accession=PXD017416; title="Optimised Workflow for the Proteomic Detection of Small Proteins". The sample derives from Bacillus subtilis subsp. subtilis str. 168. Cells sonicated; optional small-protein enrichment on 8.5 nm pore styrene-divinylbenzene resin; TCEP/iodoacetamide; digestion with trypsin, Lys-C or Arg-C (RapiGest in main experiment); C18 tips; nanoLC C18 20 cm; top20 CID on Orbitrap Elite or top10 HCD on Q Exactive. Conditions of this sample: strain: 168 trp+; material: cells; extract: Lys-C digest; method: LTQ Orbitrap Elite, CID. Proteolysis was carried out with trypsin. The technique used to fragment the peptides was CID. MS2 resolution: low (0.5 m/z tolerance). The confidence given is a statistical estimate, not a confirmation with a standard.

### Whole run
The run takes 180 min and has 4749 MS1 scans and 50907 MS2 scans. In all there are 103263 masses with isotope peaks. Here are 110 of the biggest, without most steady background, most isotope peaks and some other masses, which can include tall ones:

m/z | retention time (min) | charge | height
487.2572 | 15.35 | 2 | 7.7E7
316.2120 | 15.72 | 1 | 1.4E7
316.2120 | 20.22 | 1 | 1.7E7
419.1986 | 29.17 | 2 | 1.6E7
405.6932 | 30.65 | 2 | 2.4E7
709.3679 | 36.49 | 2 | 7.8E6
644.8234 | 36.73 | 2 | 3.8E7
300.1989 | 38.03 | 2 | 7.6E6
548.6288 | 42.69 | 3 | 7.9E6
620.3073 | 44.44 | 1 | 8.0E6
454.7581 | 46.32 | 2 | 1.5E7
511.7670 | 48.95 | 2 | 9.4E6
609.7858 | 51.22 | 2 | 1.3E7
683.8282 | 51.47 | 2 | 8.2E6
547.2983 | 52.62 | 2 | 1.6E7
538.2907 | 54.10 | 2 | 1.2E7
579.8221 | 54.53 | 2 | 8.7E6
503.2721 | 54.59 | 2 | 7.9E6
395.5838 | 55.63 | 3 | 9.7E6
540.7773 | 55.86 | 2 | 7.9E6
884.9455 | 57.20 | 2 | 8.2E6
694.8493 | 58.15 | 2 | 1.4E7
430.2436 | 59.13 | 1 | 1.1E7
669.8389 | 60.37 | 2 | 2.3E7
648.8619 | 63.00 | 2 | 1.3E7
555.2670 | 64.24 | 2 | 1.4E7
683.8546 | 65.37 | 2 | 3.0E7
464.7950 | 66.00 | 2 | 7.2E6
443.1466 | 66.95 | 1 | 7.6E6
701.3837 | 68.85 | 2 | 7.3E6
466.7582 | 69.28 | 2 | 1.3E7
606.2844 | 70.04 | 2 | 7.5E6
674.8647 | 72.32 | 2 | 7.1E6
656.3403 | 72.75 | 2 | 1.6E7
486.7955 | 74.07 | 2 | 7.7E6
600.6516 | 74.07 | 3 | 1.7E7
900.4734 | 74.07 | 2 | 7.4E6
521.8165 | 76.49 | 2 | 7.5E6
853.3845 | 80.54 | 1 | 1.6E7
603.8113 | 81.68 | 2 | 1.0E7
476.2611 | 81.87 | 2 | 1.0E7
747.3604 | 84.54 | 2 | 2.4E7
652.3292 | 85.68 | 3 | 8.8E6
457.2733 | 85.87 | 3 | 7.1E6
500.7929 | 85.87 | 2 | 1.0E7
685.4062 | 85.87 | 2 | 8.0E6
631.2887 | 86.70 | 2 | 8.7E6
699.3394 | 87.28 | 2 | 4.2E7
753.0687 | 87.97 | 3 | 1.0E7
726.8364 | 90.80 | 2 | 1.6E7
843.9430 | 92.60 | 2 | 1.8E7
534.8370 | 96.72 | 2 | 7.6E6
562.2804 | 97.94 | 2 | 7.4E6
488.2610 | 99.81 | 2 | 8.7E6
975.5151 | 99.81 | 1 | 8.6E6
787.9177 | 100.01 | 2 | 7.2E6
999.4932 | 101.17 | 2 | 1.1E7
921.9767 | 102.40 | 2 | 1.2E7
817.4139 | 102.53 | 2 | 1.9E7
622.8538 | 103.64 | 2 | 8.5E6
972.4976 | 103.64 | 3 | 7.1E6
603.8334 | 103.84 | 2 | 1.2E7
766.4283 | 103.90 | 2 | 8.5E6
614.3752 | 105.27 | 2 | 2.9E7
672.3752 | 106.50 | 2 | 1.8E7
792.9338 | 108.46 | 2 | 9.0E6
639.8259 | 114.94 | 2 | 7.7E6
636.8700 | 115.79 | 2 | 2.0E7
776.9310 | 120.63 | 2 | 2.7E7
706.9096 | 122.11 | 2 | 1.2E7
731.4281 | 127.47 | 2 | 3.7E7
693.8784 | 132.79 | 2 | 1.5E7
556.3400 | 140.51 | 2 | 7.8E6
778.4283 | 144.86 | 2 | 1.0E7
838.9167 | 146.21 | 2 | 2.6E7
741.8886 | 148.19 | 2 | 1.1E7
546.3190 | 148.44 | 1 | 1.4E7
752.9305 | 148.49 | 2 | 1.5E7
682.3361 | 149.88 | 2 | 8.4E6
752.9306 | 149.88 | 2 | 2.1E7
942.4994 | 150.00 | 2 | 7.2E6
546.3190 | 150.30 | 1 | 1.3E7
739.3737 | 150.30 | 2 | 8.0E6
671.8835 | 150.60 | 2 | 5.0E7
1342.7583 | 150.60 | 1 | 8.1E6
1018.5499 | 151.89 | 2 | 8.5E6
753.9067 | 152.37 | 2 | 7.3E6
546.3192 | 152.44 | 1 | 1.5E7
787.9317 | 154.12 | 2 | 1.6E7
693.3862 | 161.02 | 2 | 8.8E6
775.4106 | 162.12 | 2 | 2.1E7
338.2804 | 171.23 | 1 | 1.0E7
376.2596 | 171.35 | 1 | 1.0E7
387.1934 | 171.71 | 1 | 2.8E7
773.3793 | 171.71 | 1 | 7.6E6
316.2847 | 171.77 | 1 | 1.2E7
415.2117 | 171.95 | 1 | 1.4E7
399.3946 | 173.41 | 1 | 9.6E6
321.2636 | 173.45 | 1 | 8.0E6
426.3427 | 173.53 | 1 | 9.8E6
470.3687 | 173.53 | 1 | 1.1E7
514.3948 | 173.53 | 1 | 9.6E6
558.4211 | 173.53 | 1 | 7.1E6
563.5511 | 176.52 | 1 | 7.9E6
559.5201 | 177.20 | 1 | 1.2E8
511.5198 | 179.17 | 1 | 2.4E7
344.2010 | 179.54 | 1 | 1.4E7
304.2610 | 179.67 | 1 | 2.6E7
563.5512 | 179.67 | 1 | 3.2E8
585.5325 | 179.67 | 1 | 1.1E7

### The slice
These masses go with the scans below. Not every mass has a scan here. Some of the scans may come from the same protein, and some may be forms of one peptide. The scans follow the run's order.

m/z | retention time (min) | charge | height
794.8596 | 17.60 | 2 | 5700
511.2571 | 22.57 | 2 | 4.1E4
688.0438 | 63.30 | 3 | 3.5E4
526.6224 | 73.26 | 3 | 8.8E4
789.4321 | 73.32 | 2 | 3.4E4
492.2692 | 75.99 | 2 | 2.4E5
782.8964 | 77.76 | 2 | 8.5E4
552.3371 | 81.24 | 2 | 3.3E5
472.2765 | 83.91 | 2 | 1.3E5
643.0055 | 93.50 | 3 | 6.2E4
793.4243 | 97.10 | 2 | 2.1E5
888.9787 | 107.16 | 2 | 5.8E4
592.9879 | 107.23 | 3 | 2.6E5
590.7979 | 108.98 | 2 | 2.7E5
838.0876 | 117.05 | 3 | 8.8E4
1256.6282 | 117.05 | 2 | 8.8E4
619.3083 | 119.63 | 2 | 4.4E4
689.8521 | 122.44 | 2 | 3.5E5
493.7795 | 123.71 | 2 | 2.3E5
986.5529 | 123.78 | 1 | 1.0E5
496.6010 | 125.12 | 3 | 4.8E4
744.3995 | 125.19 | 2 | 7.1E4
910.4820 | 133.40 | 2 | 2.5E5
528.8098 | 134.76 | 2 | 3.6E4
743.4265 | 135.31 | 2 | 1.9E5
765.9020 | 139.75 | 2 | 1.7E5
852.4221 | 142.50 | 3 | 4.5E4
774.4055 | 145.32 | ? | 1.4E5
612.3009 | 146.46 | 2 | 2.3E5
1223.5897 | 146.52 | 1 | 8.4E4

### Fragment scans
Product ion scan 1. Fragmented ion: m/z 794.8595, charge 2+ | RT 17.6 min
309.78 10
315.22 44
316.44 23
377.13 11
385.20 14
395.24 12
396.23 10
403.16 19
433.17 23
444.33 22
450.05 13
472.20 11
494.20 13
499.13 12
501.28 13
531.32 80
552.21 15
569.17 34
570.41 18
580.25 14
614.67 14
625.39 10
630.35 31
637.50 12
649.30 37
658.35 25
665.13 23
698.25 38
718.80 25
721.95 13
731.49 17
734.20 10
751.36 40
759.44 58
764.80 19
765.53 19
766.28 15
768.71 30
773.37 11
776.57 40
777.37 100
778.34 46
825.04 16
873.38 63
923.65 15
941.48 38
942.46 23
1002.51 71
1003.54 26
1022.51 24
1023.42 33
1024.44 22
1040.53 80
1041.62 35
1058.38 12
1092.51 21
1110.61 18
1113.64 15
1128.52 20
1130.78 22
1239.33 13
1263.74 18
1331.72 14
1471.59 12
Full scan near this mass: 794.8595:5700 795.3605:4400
Peak identities: 315.22 -> y3, 444.33 -> y4, 531.32 -> y5, 630.35 -> y6, 759.44 -> y7, 873.38 -> y8, 1002.51 -> y9, 1331.72 -> y12, 1058.38 -> b9, 569.17 -> b5-H2O, 698.25 -> b6-H2O, 941.48 -> b8-H2O, 1040.53 -> b9-H2O, 1128.52 -> b10-NH3, 942.46 -> b8-H2O iso1, 1003.54 -> y9 iso1, 1041.62 -> b9-H2O iso1
Ranking:
1. EQSNQENEVSEPAK [0.99]

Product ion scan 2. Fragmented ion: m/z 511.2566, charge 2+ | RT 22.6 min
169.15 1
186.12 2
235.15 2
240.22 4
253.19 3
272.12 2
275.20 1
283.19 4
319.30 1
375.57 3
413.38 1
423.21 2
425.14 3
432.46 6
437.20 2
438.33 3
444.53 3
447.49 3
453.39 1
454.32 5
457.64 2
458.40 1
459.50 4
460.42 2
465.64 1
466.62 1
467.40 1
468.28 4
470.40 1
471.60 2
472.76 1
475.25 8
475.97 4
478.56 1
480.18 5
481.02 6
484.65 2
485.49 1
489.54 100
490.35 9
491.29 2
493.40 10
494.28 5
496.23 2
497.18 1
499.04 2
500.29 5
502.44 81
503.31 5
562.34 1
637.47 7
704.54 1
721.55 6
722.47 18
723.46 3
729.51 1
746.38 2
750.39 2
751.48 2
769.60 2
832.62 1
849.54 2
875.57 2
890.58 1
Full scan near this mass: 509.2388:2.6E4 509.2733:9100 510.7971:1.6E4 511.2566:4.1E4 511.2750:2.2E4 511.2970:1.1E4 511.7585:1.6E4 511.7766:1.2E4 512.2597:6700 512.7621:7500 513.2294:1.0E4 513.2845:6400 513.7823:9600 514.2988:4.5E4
Peak identities: 500.29 -> y4, 637.47 -> y5, 750.39 -> y6, 432.46 -> y7²⁺, 875.57 -> b7, 502.44 -> precursor-H2O²⁺
Ranking:
1. [Carbamyl]-DIIHSHEK [0.65]
2. something else [0.35]

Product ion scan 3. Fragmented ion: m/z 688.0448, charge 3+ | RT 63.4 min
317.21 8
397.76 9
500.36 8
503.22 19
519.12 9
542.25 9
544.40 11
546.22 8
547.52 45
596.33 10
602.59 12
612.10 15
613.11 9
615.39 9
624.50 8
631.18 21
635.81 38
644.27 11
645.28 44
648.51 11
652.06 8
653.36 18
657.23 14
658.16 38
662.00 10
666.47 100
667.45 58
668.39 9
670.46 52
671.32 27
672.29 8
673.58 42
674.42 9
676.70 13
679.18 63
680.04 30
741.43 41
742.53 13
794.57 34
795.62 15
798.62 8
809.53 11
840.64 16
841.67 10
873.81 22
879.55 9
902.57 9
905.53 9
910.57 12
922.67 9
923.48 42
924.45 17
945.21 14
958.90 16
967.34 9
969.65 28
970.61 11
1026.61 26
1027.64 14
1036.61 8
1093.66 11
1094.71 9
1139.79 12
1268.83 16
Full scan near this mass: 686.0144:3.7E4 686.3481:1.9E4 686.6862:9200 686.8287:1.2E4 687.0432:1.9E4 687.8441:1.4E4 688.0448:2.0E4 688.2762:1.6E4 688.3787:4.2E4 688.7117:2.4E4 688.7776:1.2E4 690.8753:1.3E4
Peak identities: 317.21 -> y3, 503.22 -> y5, 794.57 -> y7, 397.76 -> y7²⁺, 923.48 -> y8, 1036.61 -> y9, 519.12 -> y9²⁺, 1093.66 -> y10, 547.52 -> y10²⁺, 612.10 -> y11²⁺, 741.43 -> b7, 840.64 -> b8, 969.65 -> b9, 1026.61 -> b10, 1139.79 -> b11, 1268.83 -> b12, 873.81 -> b16²⁺, 958.90 -> b18²⁺, 905.53 -> y8-H2O, 742.53 -> b7 iso1, 795.62 -> y7 iso1, 841.67 -> b8 iso1, 970.61 -> b9 iso1, 1027.64 -> b10 iso1, 1094.71 -> y10 iso1
Ranking:
1. ITRAGIEVEGIEYKGEGIK [0.99]

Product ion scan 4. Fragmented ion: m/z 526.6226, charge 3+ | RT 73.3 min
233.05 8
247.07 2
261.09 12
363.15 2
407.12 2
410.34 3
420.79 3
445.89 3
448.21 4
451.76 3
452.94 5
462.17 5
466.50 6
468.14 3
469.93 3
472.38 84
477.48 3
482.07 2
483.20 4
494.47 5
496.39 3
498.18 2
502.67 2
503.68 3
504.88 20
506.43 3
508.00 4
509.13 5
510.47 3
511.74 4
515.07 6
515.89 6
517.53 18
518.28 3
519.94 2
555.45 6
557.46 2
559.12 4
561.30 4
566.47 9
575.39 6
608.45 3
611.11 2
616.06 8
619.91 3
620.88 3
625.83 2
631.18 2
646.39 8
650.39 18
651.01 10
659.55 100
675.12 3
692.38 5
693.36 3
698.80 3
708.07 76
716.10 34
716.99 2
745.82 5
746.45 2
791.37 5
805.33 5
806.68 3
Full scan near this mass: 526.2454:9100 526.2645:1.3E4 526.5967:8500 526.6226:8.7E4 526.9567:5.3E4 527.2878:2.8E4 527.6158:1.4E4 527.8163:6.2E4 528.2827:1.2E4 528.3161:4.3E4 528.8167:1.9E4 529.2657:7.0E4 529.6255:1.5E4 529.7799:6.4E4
Peak identities: 363.15 -> y3, 462.17 -> y4, 575.39 -> y5, 646.39 -> y6, 566.47 -> y10²⁺, 659.55 -> y12²⁺, 708.07 -> y13²⁺, 472.38 -> y13³⁺, 261.09 -> b2, 716.10 -> b13²⁺, 233.05 -> a2
Ranking:
1. YPSVTRDIALVTDK [0.99]

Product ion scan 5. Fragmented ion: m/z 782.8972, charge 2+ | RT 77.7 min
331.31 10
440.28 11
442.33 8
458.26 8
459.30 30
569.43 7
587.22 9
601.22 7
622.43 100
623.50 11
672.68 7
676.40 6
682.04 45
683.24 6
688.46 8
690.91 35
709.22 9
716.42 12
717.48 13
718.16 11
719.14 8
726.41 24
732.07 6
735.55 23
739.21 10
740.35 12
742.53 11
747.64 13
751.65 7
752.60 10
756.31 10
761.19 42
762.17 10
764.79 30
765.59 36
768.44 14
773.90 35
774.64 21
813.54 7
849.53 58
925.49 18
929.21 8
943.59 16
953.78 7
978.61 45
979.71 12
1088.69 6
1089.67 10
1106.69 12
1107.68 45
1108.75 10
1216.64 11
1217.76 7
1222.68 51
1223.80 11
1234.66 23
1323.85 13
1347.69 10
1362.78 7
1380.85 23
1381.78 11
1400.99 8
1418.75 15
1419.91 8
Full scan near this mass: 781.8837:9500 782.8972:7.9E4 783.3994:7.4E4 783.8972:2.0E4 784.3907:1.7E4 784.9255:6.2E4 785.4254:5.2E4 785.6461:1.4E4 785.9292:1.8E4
Peak identities: 331.31 -> y3, 459.30 -> y4, 622.43 -> y5, 735.55 -> y6, 849.53 -> y7, 978.61 -> y8, 1107.68 -> y9, 1222.68 -> y10, 1323.85 -> y11, 1380.85 -> y12, 690.91 -> y12²⁺, 726.41 -> y13²⁺, 458.26 -> b5, 587.22 -> b6, 716.42 -> b7, 943.59 -> b9, 1106.69 -> b10, 1234.66 -> b11, 1347.69 -> b12, 1418.75 -> b13, 442.33 -> y4-NH3, 717.48 -> y6-H2O, 1089.67 -> y9-H2O, 1362.78 -> y12-H2O, 682.04 -> y12-H2O²⁺, 440.28 -> b5-H2O, 569.43 -> b6-H2O, 813.54 -> b8-NH3, 925.49 -> b9-H2O, 1088.69 -> b10-H2O, 1216.64 -> b11-H2O, 688.46 -> a7, 773.90 -> precursor-H2O²⁺, 623.50 -> y5 iso1, 979.71 -> y8 iso1, 1108.75 -> y9 iso1, 1223.80 -> y10 iso1, 1381.78 -> y12 iso1, 1419.91 -> b13 iso1
Ranking:
1. LAGTDEENIYQLAK [0.99]

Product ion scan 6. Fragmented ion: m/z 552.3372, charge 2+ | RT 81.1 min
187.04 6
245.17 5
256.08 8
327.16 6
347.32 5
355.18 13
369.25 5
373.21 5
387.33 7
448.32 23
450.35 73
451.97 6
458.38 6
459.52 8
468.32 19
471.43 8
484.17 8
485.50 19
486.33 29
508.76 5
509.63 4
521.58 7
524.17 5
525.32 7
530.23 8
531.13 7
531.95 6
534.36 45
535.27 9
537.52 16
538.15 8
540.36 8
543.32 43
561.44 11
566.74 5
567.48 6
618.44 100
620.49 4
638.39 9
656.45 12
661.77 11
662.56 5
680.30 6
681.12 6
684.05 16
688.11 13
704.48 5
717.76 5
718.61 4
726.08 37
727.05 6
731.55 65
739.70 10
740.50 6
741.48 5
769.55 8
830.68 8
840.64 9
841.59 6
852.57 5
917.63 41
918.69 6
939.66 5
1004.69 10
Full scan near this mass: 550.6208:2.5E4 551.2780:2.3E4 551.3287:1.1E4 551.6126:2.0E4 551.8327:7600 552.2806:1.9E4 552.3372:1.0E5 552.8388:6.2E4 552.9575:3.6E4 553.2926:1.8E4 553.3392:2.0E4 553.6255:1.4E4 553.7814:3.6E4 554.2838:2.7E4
Peak identities: 347.32 -> y3, 448.32 -> y4, 561.44 -> y5, 618.44 -> y6, 731.55 -> y7, 830.68 -> y8, 917.63 -> y9, 459.52 -> y9²⁺, 1004.69 -> y10, 187.04 -> b2, 373.21 -> b4, 486.33 -> b5, 656.45 -> b7, 450.35 -> y9-H2O²⁺, 256.08 -> b3-H2O, 355.18 -> b4-H2O, 468.32 -> b5-H2O, 525.32 -> b6-H2O, 638.39 -> b7-H2O, 852.57 -> b9-H2O, 939.66 -> b10-H2O, 458.38 -> a5, 918.69 -> y9 iso1
Ranking:
1. VSSVLGLTISK [0.99]

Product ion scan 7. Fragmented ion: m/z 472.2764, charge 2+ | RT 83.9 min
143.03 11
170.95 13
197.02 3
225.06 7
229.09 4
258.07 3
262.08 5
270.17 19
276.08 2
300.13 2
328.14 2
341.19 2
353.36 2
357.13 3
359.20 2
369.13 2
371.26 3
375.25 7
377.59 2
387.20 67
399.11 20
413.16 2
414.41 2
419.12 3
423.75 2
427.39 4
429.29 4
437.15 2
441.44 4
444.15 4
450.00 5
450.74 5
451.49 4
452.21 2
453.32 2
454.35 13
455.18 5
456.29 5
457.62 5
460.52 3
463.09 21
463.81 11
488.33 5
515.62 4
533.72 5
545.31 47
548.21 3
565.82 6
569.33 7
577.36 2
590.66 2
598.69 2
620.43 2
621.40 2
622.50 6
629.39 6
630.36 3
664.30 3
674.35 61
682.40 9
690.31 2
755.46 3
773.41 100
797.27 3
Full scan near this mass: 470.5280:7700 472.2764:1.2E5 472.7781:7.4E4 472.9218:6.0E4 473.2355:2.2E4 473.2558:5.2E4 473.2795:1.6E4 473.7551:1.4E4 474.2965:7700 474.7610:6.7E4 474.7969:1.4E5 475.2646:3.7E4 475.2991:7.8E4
Peak identities: 262.08 -> y2, 375.25 -> y3, 488.33 -> y4, 545.31 -> y5, 674.35 -> y6, 773.41 -> y7, 387.20 -> y7²⁺, 170.95 -> b2, 270.17 -> b3, 399.11 -> b4, 456.29 -> b5, 569.33 -> b6, 682.40 -> b7, 755.46 -> y7-H2O, 664.30 -> b7-H2O, 143.03 -> a2, 371.26 -> a4, 463.09 -> precursor-H2O²⁺
Ranking:
1. GIVEGLLDK [0.99]

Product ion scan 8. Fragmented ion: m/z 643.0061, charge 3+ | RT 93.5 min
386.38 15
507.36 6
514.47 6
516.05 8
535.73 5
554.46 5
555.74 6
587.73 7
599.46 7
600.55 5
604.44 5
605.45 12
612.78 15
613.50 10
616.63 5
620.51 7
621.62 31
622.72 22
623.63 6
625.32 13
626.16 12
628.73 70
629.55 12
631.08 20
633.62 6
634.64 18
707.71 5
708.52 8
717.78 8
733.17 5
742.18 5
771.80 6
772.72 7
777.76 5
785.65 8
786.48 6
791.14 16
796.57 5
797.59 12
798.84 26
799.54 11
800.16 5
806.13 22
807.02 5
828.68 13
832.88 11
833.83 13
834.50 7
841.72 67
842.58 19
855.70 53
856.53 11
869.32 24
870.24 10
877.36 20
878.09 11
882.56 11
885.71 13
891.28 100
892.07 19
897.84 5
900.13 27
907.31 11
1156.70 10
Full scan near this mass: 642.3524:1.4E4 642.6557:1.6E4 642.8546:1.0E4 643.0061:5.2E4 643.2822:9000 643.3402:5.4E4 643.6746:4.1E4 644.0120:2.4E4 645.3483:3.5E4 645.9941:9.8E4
Peak identities: 386.38 -> y7²⁺, 806.13 -> y13²⁺, 841.72 -> y14²⁺, 907.31 -> y15²⁺, 514.47 -> b8²⁺, 1156.70 -> b9, 798.84 -> b13²⁺, 855.70 -> b14²⁺, 891.28 -> b15²⁺
Ranking:
1. [Carbamyl]-AMAYRFPFENRAVLAK [0.85]
2. something else [0.15]

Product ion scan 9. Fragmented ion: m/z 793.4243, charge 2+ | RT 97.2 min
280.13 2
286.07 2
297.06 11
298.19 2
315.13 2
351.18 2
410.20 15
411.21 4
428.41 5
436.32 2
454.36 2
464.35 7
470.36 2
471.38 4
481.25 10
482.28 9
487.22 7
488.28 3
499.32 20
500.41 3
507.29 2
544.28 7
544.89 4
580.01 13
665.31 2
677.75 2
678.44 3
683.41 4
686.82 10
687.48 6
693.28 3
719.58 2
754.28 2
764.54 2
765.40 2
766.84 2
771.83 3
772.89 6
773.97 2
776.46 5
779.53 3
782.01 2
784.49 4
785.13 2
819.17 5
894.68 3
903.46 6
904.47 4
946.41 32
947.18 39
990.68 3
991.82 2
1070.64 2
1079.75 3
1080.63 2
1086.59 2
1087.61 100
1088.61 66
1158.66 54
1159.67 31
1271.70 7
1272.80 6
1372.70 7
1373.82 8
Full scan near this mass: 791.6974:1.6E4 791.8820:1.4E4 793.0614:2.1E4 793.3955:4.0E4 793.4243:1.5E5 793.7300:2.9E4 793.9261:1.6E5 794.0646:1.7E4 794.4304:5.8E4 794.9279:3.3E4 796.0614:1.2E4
Peak identities: 507.29 -> y4, 693.28 -> y5, 903.46 -> y7, 990.68 -> y8, 1087.61 -> y9, 544.28 -> y9²⁺, 1158.66 -> y10, 580.01 -> y10²⁺, 1271.70 -> y11, 1372.70 -> y12, 686.82 -> y12²⁺, 428.41 -> b4, 499.32 -> b5, 683.41 -> b7, 1079.75 -> b10, 297.06 -> b3-H2O, 410.20 -> b4-H2O, 481.25 -> b5-H2O, 471.38 -> a5, 784.49 -> precursor-H2O²⁺, 500.41 -> b5 iso1, 904.47 -> y7 iso1, 991.82 -> y8 iso1, 1080.63 -> b10 iso1, 1088.61 -> y9 iso1, 1159.67 -> y10 iso1, 1272.80 -> y11 iso1
Ranking:
1. NVTIAPSPLWMQTK [0.99]

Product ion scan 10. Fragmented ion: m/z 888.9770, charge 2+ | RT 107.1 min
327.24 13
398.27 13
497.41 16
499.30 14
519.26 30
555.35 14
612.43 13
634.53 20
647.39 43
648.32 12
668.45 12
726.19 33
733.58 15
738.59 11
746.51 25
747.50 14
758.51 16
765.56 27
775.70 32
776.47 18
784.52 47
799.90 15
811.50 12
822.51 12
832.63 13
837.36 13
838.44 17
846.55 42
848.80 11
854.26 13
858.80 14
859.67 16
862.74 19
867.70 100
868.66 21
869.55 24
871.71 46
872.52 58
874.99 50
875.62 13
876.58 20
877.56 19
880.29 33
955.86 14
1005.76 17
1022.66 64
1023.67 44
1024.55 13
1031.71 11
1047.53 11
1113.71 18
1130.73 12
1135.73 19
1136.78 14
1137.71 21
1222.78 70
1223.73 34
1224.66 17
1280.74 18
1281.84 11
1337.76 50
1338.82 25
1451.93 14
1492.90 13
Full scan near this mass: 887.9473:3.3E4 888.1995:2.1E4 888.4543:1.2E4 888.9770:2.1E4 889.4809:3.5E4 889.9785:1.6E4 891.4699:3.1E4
Peak identities: 519.26 -> y4, 647.39 -> y5, 746.51 -> y6, 1022.66 -> y8, 1135.73 -> y9, 1222.78 -> y10, 1337.76 -> y11, 726.19 -> y12²⁺, 775.70 -> y13²⁺, 832.63 -> y14²⁺, 327.24 -> b3, 555.35 -> b5, 1031.71 -> b9, 1130.73 -> b10, 876.58 -> y7-NH3, 1113.71 -> b10-NH3, 880.29 -> precursor-H2O²⁺, 648.32 -> y5 iso1, 747.50 -> y6 iso1, 1023.67 -> y8 iso1, 1136.78 -> y9 iso1, 1223.73 -> y10 iso1, 1338.82 -> y11 iso1
Ranking:
1. LNVLDSIEFVQSERK [0.99]

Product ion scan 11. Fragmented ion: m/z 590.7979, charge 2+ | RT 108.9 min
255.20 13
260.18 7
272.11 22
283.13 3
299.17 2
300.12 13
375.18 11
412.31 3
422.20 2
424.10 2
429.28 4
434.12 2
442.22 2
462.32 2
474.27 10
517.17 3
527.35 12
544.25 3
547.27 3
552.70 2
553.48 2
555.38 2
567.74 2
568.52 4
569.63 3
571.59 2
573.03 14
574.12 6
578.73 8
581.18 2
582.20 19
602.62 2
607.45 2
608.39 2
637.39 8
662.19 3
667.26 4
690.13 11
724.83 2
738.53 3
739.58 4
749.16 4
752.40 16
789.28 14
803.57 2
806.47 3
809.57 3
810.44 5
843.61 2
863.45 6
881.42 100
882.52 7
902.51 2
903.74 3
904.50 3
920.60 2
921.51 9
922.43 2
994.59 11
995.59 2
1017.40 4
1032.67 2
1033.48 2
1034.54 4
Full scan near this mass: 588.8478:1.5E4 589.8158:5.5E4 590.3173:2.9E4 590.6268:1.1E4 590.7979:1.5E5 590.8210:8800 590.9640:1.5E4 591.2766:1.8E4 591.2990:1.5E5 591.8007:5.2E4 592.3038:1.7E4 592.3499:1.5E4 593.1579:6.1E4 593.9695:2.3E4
Peak identities: 260.18 -> y2, 375.18 -> y3, 474.27 -> y4, 637.39 -> y5, 752.40 -> y6, 881.42 -> y7, 994.59 -> y8, 300.12 -> b2, 429.28 -> b3, 544.25 -> b4, 806.47 -> b6, 921.51 -> b7, 1034.54 -> b8, 863.45 -> y7-H2O, 272.11 -> a2, 882.52 -> y7 iso1, 922.43 -> b7 iso1, 995.59 -> y8 iso1
Ranking:
1. WLEDYVDLK [0.99]

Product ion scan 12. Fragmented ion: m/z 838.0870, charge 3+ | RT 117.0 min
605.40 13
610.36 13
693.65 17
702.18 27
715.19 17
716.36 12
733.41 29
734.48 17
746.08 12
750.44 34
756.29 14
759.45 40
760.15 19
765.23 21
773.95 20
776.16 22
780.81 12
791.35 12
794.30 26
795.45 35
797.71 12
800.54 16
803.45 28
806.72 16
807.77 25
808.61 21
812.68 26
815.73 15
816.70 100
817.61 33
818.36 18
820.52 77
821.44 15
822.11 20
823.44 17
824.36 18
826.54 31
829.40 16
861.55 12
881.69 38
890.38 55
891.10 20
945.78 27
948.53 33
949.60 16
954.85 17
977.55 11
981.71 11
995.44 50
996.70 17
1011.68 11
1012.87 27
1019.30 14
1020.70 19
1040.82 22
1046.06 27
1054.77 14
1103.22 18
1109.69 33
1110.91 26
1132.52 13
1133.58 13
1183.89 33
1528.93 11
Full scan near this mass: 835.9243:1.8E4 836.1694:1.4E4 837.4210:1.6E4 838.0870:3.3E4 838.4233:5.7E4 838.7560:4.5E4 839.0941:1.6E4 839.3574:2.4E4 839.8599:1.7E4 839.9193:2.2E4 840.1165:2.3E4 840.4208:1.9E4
Peak identities: 948.53 -> y8, 759.45 -> y13²⁺, 1054.77 -> y18²⁺, 733.41 -> b7, 995.44 -> b9, 1109.69 -> b10, 1019.30 -> b18²⁺, 1183.89 -> b21²⁺, 977.55 -> b9-H2O, 605.40 -> y5 or b6, 890.38 -> y15²⁺ or b16²⁺, 954.85 -> b17²⁺ or y16²⁺, 949.60 -> y8 iso1
Ranking:
1. SVAFSLQYVNPEQTLTEEEVTK [0.90]

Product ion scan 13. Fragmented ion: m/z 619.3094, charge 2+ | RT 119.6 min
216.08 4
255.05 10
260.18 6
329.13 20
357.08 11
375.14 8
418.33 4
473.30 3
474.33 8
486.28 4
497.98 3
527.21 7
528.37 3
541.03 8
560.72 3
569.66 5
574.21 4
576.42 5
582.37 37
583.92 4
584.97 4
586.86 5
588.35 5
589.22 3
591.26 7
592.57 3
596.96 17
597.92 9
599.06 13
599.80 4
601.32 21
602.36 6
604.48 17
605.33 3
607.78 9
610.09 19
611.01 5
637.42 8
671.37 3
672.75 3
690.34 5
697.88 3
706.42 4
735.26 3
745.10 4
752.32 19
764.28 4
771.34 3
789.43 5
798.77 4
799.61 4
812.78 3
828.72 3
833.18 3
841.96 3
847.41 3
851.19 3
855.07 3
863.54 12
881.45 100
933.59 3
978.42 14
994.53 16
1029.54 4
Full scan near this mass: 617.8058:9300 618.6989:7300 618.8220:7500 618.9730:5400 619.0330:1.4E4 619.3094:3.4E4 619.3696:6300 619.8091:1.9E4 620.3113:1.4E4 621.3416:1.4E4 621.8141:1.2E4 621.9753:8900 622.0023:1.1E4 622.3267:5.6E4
Relative to scan 11, the neutral mass is about 57.02 Da heavier. Shared peaks include that scan's y2, y3, y4, y5, y6, y7 and y8. Shifted by that mass: scan 11's b2 to 357.08, b3 to 486.28, b4 to 601.32, b7 to 978.42.
Peak identities: 260.18 -> y2, 375.14 -> y3, 474.33 -> y4, 637.42 -> y5, 752.32 -> y6, 881.45 -> y7, 994.53 -> y8, 357.08 -> b2, 486.28 -> b3, 601.32 -> b4, 764.28 -> b5, 978.42 -> b7, 216.08 -> a1, 329.13 -> a2, 863.54 -> b6 or y7-H2O, 610.09 -> precursor-H2O²⁺, 602.36 -> b4 iso1
Ranking:
1. [Carbamidomethyl]-WLEDYVDLK [0.90]

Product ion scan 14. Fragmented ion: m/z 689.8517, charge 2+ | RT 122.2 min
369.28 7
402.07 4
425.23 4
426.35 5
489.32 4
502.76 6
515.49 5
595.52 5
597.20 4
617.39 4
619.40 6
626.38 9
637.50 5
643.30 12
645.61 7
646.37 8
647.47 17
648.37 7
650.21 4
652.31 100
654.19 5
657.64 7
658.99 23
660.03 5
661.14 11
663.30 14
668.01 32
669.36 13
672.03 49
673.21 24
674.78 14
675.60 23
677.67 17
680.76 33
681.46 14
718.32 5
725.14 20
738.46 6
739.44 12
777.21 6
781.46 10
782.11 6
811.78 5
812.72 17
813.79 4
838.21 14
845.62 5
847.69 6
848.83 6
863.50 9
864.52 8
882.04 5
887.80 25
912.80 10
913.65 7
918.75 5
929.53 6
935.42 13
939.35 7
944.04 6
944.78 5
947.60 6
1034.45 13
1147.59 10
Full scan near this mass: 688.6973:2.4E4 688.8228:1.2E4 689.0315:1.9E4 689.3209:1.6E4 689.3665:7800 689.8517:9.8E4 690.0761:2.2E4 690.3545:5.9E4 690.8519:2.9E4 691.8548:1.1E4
Peak identities: -
Ranking: no reliable match

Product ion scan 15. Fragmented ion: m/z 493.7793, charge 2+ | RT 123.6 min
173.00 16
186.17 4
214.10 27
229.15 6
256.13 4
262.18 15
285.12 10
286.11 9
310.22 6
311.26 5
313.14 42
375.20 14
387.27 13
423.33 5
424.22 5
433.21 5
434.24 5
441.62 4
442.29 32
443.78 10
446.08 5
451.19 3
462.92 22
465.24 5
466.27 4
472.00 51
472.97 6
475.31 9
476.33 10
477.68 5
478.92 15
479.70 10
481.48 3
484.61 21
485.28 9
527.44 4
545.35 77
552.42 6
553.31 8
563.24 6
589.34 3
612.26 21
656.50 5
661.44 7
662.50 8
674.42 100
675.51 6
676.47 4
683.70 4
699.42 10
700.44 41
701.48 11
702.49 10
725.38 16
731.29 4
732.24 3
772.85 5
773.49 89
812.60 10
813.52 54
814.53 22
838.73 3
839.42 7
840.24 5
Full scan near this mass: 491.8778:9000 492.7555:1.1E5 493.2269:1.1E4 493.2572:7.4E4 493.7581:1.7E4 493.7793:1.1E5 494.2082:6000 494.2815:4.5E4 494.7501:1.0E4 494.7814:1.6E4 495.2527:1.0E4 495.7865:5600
Against scan 7, this peptide measures about 43.01 Da heavier. Recurring here: scan 7's y2, y3, y5, y6, y7 and y7²⁺. Shifted by that mass: scan 7's b2 to 214.10, b3 to 313.14, b4 to 442.29, b6 to 612.26, b7 to 725.38.
Peak identities: 262.18 -> y2, 375.20 -> y3, 545.35 -> y5, 674.42 -> y6, 773.49 -> y7, 387.27 -> y7²⁺, 443.78 -> y8²⁺, 214.10 -> b2, 313.14 -> b3, 442.29 -> b4, 612.26 -> b6, 725.38 -> b7, 424.22 -> b4-H2O, 186.17 -> a2, 285.12 -> a3, 484.61 -> precursor-H2O²⁺, 675.51 -> y6 iso1
Ranking:
1. [Carbamyl]-GIVEGLLDK [0.85]
2. something else [0.15]

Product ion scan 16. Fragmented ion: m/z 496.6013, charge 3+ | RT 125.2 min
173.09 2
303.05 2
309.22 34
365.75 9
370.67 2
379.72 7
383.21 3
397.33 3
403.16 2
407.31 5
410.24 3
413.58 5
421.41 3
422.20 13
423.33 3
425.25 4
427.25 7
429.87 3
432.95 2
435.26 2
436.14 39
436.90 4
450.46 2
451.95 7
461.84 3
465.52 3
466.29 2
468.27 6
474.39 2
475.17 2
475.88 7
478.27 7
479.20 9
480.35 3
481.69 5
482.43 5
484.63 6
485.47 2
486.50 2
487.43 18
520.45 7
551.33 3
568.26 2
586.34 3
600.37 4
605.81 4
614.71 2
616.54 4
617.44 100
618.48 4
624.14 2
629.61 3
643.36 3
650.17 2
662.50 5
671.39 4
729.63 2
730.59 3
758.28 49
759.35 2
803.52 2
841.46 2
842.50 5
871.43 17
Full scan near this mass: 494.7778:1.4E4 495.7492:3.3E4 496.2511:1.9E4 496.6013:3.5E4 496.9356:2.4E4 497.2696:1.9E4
Peak identities: 407.31 -> y3, 520.45 -> y4, 617.44 -> y5, 309.22 -> y5²⁺, 730.59 -> y6, 365.75 -> y6²⁺, 586.34 -> b5, 643.36 -> b6, 758.28 -> b7, 379.72 -> b7²⁺, 871.43 -> b8, 436.14 -> b8²⁺, 671.39 -> b12²⁺, 600.37 -> y5-NH3, 422.20 -> b4-NH3, 568.26 -> b5-H2O, 759.35 -> b7 iso1
Ranking:
1. DHVSFGDLPLFLK [0.99]

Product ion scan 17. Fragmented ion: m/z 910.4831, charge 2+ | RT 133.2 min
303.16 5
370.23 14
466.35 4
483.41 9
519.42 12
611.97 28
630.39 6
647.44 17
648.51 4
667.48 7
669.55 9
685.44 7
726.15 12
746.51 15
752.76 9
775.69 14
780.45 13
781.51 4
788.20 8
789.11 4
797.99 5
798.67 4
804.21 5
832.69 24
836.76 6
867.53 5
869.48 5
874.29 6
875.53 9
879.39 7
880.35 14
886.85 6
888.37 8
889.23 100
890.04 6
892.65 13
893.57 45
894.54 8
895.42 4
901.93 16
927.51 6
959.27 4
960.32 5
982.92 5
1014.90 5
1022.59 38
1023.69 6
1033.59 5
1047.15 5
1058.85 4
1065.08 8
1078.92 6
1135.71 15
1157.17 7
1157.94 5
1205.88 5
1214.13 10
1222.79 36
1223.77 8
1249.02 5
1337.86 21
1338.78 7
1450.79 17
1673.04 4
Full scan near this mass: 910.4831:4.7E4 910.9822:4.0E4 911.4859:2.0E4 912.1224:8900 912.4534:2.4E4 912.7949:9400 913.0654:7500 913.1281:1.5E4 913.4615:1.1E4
Against scan 10, this peptide measures about 43.01 Da heavier. The peaks in common include scan 10's y6, y8, y9, y10, y11, y12²⁺, y13²⁺ and y14²⁺. Moved by the same mass: that scan's b3 to 370.23.
Peak identities: 303.16 -> y2, 519.42 -> y4, 647.44 -> y5, 746.51 -> y6, 893.57 -> y7, 1022.59 -> y8, 1135.71 -> y9, 1222.79 -> y10, 611.97 -> y10²⁺, 1337.86 -> y11, 669.55 -> y11²⁺, 1450.79 -> y12, 726.15 -> y12²⁺, 775.69 -> y13²⁺, 832.69 -> y14²⁺, 370.23 -> b3, 483.41 -> b4, 685.44 -> b6, 798.67 -> b7, 927.51 -> b8, 630.39 -> y5-NH3, 875.53 -> y7-H2O, 466.35 -> b4-NH3, 667.48 -> b6-H2O, 780.45 -> b7-H2O, 648.51 -> y5 iso1, 894.54 -> y7 iso1, 1023.69 -> y8 iso1, 1223.77 -> y10 iso1, 1338.78 -> y11 iso1
Ranking:
1. [Carbamyl]-LNVLDSIEFVQSERK [0.85]
2. something else [0.15]

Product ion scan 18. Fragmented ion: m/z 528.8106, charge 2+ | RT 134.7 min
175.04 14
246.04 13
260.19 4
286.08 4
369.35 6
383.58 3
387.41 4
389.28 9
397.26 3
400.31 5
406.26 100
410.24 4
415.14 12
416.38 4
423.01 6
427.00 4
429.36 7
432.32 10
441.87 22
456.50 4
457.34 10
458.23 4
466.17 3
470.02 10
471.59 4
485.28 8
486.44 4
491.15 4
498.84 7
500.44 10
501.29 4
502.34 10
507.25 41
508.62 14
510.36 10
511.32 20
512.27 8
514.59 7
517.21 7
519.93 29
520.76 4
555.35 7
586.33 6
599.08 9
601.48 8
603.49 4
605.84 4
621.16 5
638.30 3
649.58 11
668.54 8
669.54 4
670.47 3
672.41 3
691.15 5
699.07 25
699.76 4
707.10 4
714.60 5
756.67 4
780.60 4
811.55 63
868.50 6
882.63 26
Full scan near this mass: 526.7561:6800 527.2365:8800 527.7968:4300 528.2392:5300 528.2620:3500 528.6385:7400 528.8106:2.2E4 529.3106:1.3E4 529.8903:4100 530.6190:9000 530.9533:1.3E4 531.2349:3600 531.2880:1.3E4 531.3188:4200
Peak identities: 260.19 -> y2, 389.28 -> y3, 502.34 -> y4, 601.48 -> y5, 714.60 -> y6, 811.55 -> y7, 406.26 -> y7²⁺, 882.63 -> y8, 441.87 -> y8²⁺, 175.04 -> b1, 246.04 -> b2, 555.35 -> b5, 668.54 -> b6, 485.28 -> y4-NH3, 519.93 -> precursor-H2O²⁺, 669.54 -> b6 iso1
Ranking:
1. [Carbamyl]-MAPLVLELK [0.90]

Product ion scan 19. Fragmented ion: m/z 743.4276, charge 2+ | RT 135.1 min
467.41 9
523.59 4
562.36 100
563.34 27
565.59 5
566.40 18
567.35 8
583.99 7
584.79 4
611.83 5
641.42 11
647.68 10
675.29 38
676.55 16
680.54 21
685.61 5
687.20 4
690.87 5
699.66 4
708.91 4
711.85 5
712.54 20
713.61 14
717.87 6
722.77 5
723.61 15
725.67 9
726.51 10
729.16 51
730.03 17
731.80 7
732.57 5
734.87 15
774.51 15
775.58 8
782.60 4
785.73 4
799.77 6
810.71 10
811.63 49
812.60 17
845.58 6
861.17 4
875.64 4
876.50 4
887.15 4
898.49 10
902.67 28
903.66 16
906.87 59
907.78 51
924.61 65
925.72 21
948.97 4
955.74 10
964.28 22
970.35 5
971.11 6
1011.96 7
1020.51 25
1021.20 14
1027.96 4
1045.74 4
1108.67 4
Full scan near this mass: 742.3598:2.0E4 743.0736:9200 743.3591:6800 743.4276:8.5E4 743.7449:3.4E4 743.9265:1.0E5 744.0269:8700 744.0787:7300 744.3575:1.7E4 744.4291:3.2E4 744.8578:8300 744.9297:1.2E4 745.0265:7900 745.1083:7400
Peak identities: 562.36 -> y5, 675.29 -> y6, 774.51 -> y7, 845.58 -> y8, 902.67 -> y9, 641.42 -> b7, 712.54 -> b8, 811.63 -> b9, 924.61 -> b10, 467.41 -> b5-H2O, 566.40 -> b6-H2O, 563.34 -> y5 iso1, 567.35 -> b6-H2O iso1, 775.58 -> y7 iso1, 812.60 -> b9 iso1, 903.66 -> y9 iso1, 925.72 -> b10 iso1
Ranking:
1. [Carbamyl]-VAVATVGAVLPGNFK [0.40]
2. something else [0.60]

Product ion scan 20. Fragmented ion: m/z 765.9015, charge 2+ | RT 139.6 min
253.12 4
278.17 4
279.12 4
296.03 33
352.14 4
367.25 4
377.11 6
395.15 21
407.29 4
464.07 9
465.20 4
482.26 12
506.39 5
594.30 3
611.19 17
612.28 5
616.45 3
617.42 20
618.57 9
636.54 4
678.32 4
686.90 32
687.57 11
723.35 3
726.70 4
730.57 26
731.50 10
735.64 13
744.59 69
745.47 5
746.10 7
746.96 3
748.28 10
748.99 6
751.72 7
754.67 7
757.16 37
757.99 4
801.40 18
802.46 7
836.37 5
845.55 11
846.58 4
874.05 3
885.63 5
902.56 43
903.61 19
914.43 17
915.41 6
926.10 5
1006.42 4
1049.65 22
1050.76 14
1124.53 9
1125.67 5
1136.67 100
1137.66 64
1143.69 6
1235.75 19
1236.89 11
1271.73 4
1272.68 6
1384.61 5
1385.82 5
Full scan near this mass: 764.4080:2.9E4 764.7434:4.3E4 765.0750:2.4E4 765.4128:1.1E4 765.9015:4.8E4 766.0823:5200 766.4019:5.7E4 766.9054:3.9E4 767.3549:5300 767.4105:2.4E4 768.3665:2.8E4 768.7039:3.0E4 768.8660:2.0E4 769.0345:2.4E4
Compared with scan 16, this peptide measures about 43.01 Da heavier. Recurring here: scan 16's y3, y5 and y6. Moved by the same mass: that scan's b7 to 801.40, b8 to 914.43.
Peak identities: 407.29 -> y3, 617.42 -> y5, 730.57 -> y6, 845.55 -> y7, 902.56 -> y8, 1049.65 -> y9, 1136.67 -> y10, 1235.75 -> y11, 686.90 -> y12²⁺, 296.03 -> b2, 395.15 -> b3, 482.26 -> b4, 801.40 -> b7, 914.43 -> b8, 1124.53 -> b10, 1271.73 -> b11, 1384.61 -> b12, 885.63 -> y8-NH3, 278.17 -> b2-H2O, 279.12 -> b2-NH3, 377.11 -> b3-H2O, 464.07 -> b4-H2O, 611.19 -> b5-H2O, 367.25 -> a3, 757.16 -> precursor-H2O²⁺, 731.50 -> y6 iso1, 802.46 -> b7 iso1, 846.58 -> y7 iso1, 903.61 -> y8 iso1, 915.41 -> b8 iso1, 1050.76 -> y9 iso1, 1125.67 -> b10 iso1, 1137.66 -> y10 iso1, 1236.89 -> y11 iso1
Ranking:
1. [Carbamyl]-DHVSFGDLPLFLK [0.80]
2. something else [0.20]

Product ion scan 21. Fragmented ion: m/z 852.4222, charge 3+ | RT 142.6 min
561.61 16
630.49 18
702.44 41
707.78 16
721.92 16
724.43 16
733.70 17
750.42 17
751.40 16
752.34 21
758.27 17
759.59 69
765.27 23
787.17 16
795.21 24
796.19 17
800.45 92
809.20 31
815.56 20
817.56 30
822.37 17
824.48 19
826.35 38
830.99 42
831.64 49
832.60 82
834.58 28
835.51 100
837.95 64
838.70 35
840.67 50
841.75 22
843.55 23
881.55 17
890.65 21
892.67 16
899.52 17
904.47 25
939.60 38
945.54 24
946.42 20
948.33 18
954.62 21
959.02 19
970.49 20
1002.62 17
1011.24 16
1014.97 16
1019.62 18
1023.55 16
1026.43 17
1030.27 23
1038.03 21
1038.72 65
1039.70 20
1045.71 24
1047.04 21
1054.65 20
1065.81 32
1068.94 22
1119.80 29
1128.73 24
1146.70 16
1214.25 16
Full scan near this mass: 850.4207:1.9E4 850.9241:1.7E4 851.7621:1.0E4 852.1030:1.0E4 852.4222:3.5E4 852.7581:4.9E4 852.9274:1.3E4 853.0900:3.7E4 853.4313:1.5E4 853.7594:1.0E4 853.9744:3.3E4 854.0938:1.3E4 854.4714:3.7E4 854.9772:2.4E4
Peak identities: 835.51 -> y7, 702.44 -> y12²⁺, 759.59 -> y13²⁺, 809.20 -> y14²⁺, 890.65 -> y15²⁺, 954.62 -> y16²⁺, 1011.24 -> y17²⁺, 1054.65 -> y18²⁺, 939.60 -> b8, 1038.72 -> b9, 630.49 -> b6-H2O, 1039.70 -> b9 iso1
Ranking:
1. [Carbamyl]-SVAFSLQYVNPEQTLTEEEVTK [0.35]
2. something else [0.65]

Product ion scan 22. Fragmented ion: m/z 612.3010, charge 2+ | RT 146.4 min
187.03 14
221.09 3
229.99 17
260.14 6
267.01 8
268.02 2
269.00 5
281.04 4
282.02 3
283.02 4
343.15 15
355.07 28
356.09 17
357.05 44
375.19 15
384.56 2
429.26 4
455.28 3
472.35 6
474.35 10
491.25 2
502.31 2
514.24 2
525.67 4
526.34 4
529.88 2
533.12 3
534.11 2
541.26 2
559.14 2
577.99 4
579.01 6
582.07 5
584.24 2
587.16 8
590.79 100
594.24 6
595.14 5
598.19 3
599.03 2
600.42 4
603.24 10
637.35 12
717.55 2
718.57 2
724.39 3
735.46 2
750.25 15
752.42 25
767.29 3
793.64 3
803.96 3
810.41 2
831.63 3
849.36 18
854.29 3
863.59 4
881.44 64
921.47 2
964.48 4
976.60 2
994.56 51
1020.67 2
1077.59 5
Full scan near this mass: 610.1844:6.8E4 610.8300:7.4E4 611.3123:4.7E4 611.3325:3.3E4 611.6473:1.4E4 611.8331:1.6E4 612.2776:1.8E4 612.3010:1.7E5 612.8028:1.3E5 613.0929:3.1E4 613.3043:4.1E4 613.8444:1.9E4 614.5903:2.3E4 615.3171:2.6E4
Relative to scan 13, the neutral mass is about 14.02 Da lighter. Recurring here: that scan's y2, y3, y4, y5, y6, y7 and y8. Shifted by that mass: that scan's b2 to 343.15, b3 to 472.35, b4 to 587.16, b5 to 750.25, b7 to 964.48.
Peak identities: 260.14 -> y2, 375.19 -> y3, 474.35 -> y4, 637.35 -> y5, 752.42 -> y6, 881.44 -> y7, 994.56 -> y8, 229.99 -> b1, 343.15 -> b2, 472.35 -> b3, 587.16 -> b4, 750.25 -> b5, 849.36 -> b6, 964.48 -> b7, 1077.59 -> b8, 976.60 -> y8-H2O, 603.24 -> precursor-H2O²⁺
Ranking:
1. [Carbamyl]-WLEDYVDLK [0.90]

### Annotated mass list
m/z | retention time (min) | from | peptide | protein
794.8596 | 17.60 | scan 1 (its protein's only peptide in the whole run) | EQSNQENEVSEPAK | fliK (rests on one peptide)
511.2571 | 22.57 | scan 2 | [Carbamyl]-DIIHSHEK (uncertain) | yvcN, if the peptide is right
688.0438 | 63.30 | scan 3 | ITRAGIEVEGIEYKGEGIK | pheT
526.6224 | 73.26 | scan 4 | YPSVTRDIALVTDK | pheT
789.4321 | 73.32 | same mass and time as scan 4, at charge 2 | YPSVTRDIALVTDK | pheT
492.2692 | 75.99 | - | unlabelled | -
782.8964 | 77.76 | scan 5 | LAGTDEENIYQLAK | mnaA
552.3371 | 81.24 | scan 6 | VSSVLGLTISK | pheT
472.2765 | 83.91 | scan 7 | GIVEGLLDK | pheT
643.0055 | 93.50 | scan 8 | [Carbamyl]-AMAYRFPFENRAVLAK | yvcN
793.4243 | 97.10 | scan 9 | NVTIAPSPLWMQTK | pheT
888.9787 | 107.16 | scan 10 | LNVLDSIEFVQSERK | pheT
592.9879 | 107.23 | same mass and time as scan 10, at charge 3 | LNVLDSIEFVQSERK | pheT
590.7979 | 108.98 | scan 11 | WLEDYVDLK | pheT
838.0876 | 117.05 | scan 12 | SVAFSLQYVNPEQTLTEEEVTK | pheT
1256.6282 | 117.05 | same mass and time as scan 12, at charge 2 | SVAFSLQYVNPEQTLTEEEVTK | pheT
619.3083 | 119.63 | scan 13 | [Carbamidomethyl]-WLEDYVDLK | pheT
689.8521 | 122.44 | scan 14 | unlabelled | -
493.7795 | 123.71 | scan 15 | [Carbamyl]-GIVEGLLDK | pheT
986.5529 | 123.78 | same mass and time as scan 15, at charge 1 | [Carbamyl]-GIVEGLLDK | pheT
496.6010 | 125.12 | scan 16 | DHVSFGDLPLFLK | yvcN
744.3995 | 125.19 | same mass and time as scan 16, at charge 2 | DHVSFGDLPLFLK | yvcN
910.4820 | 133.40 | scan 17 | [Carbamyl]-LNVLDSIEFVQSERK | pheT
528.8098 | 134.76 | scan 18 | [Carbamyl]-MAPLVLELK | mnaA
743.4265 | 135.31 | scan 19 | [Carbamyl]-VAVATVGAVLPGNFK (only a guess) | pheT, if the peptide is right
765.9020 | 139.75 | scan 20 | [Carbamyl]-DHVSFGDLPLFLK (uncertain) | yvcN, if the peptide is right
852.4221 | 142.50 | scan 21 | [Carbamyl]-SVAFSLQYVNPEQTLTEEEVTK (only a guess) | pheT, if the peptide is right
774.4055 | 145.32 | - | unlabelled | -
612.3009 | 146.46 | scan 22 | [Carbamyl]-WLEDYVDLK | pheT
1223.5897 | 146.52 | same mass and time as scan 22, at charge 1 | [Carbamyl]-WLEDYVDLK | pheT

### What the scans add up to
- Scans 3, 4, 6, 7, 9, 10, 11, 12, 13, 15, 17 and 22: 8 peptides of Phenylalanine--tRNA ligase beta subunit (pheT, P17922). These scans cover residues 7-15, 26-44, 232-245, 421-431, 627-650, 712-725 and 764-785 of its 804 residues. Scans 19 and 21 may belong here too.
- Scans 5 and 18: 2 peptides of UDP-N-acetylglucosamine 2-epimerase (mnaA, P39131). These scans cover residues 19-27 and 318-331 of its 380 residues.
- Scans 8 and 16: 2 peptides of Uncharacterized acetyltransferase YvcN (yvcN, O06977). These scans cover residues 20-48 of its 254 residues. Scans 2 and 20 may belong here too.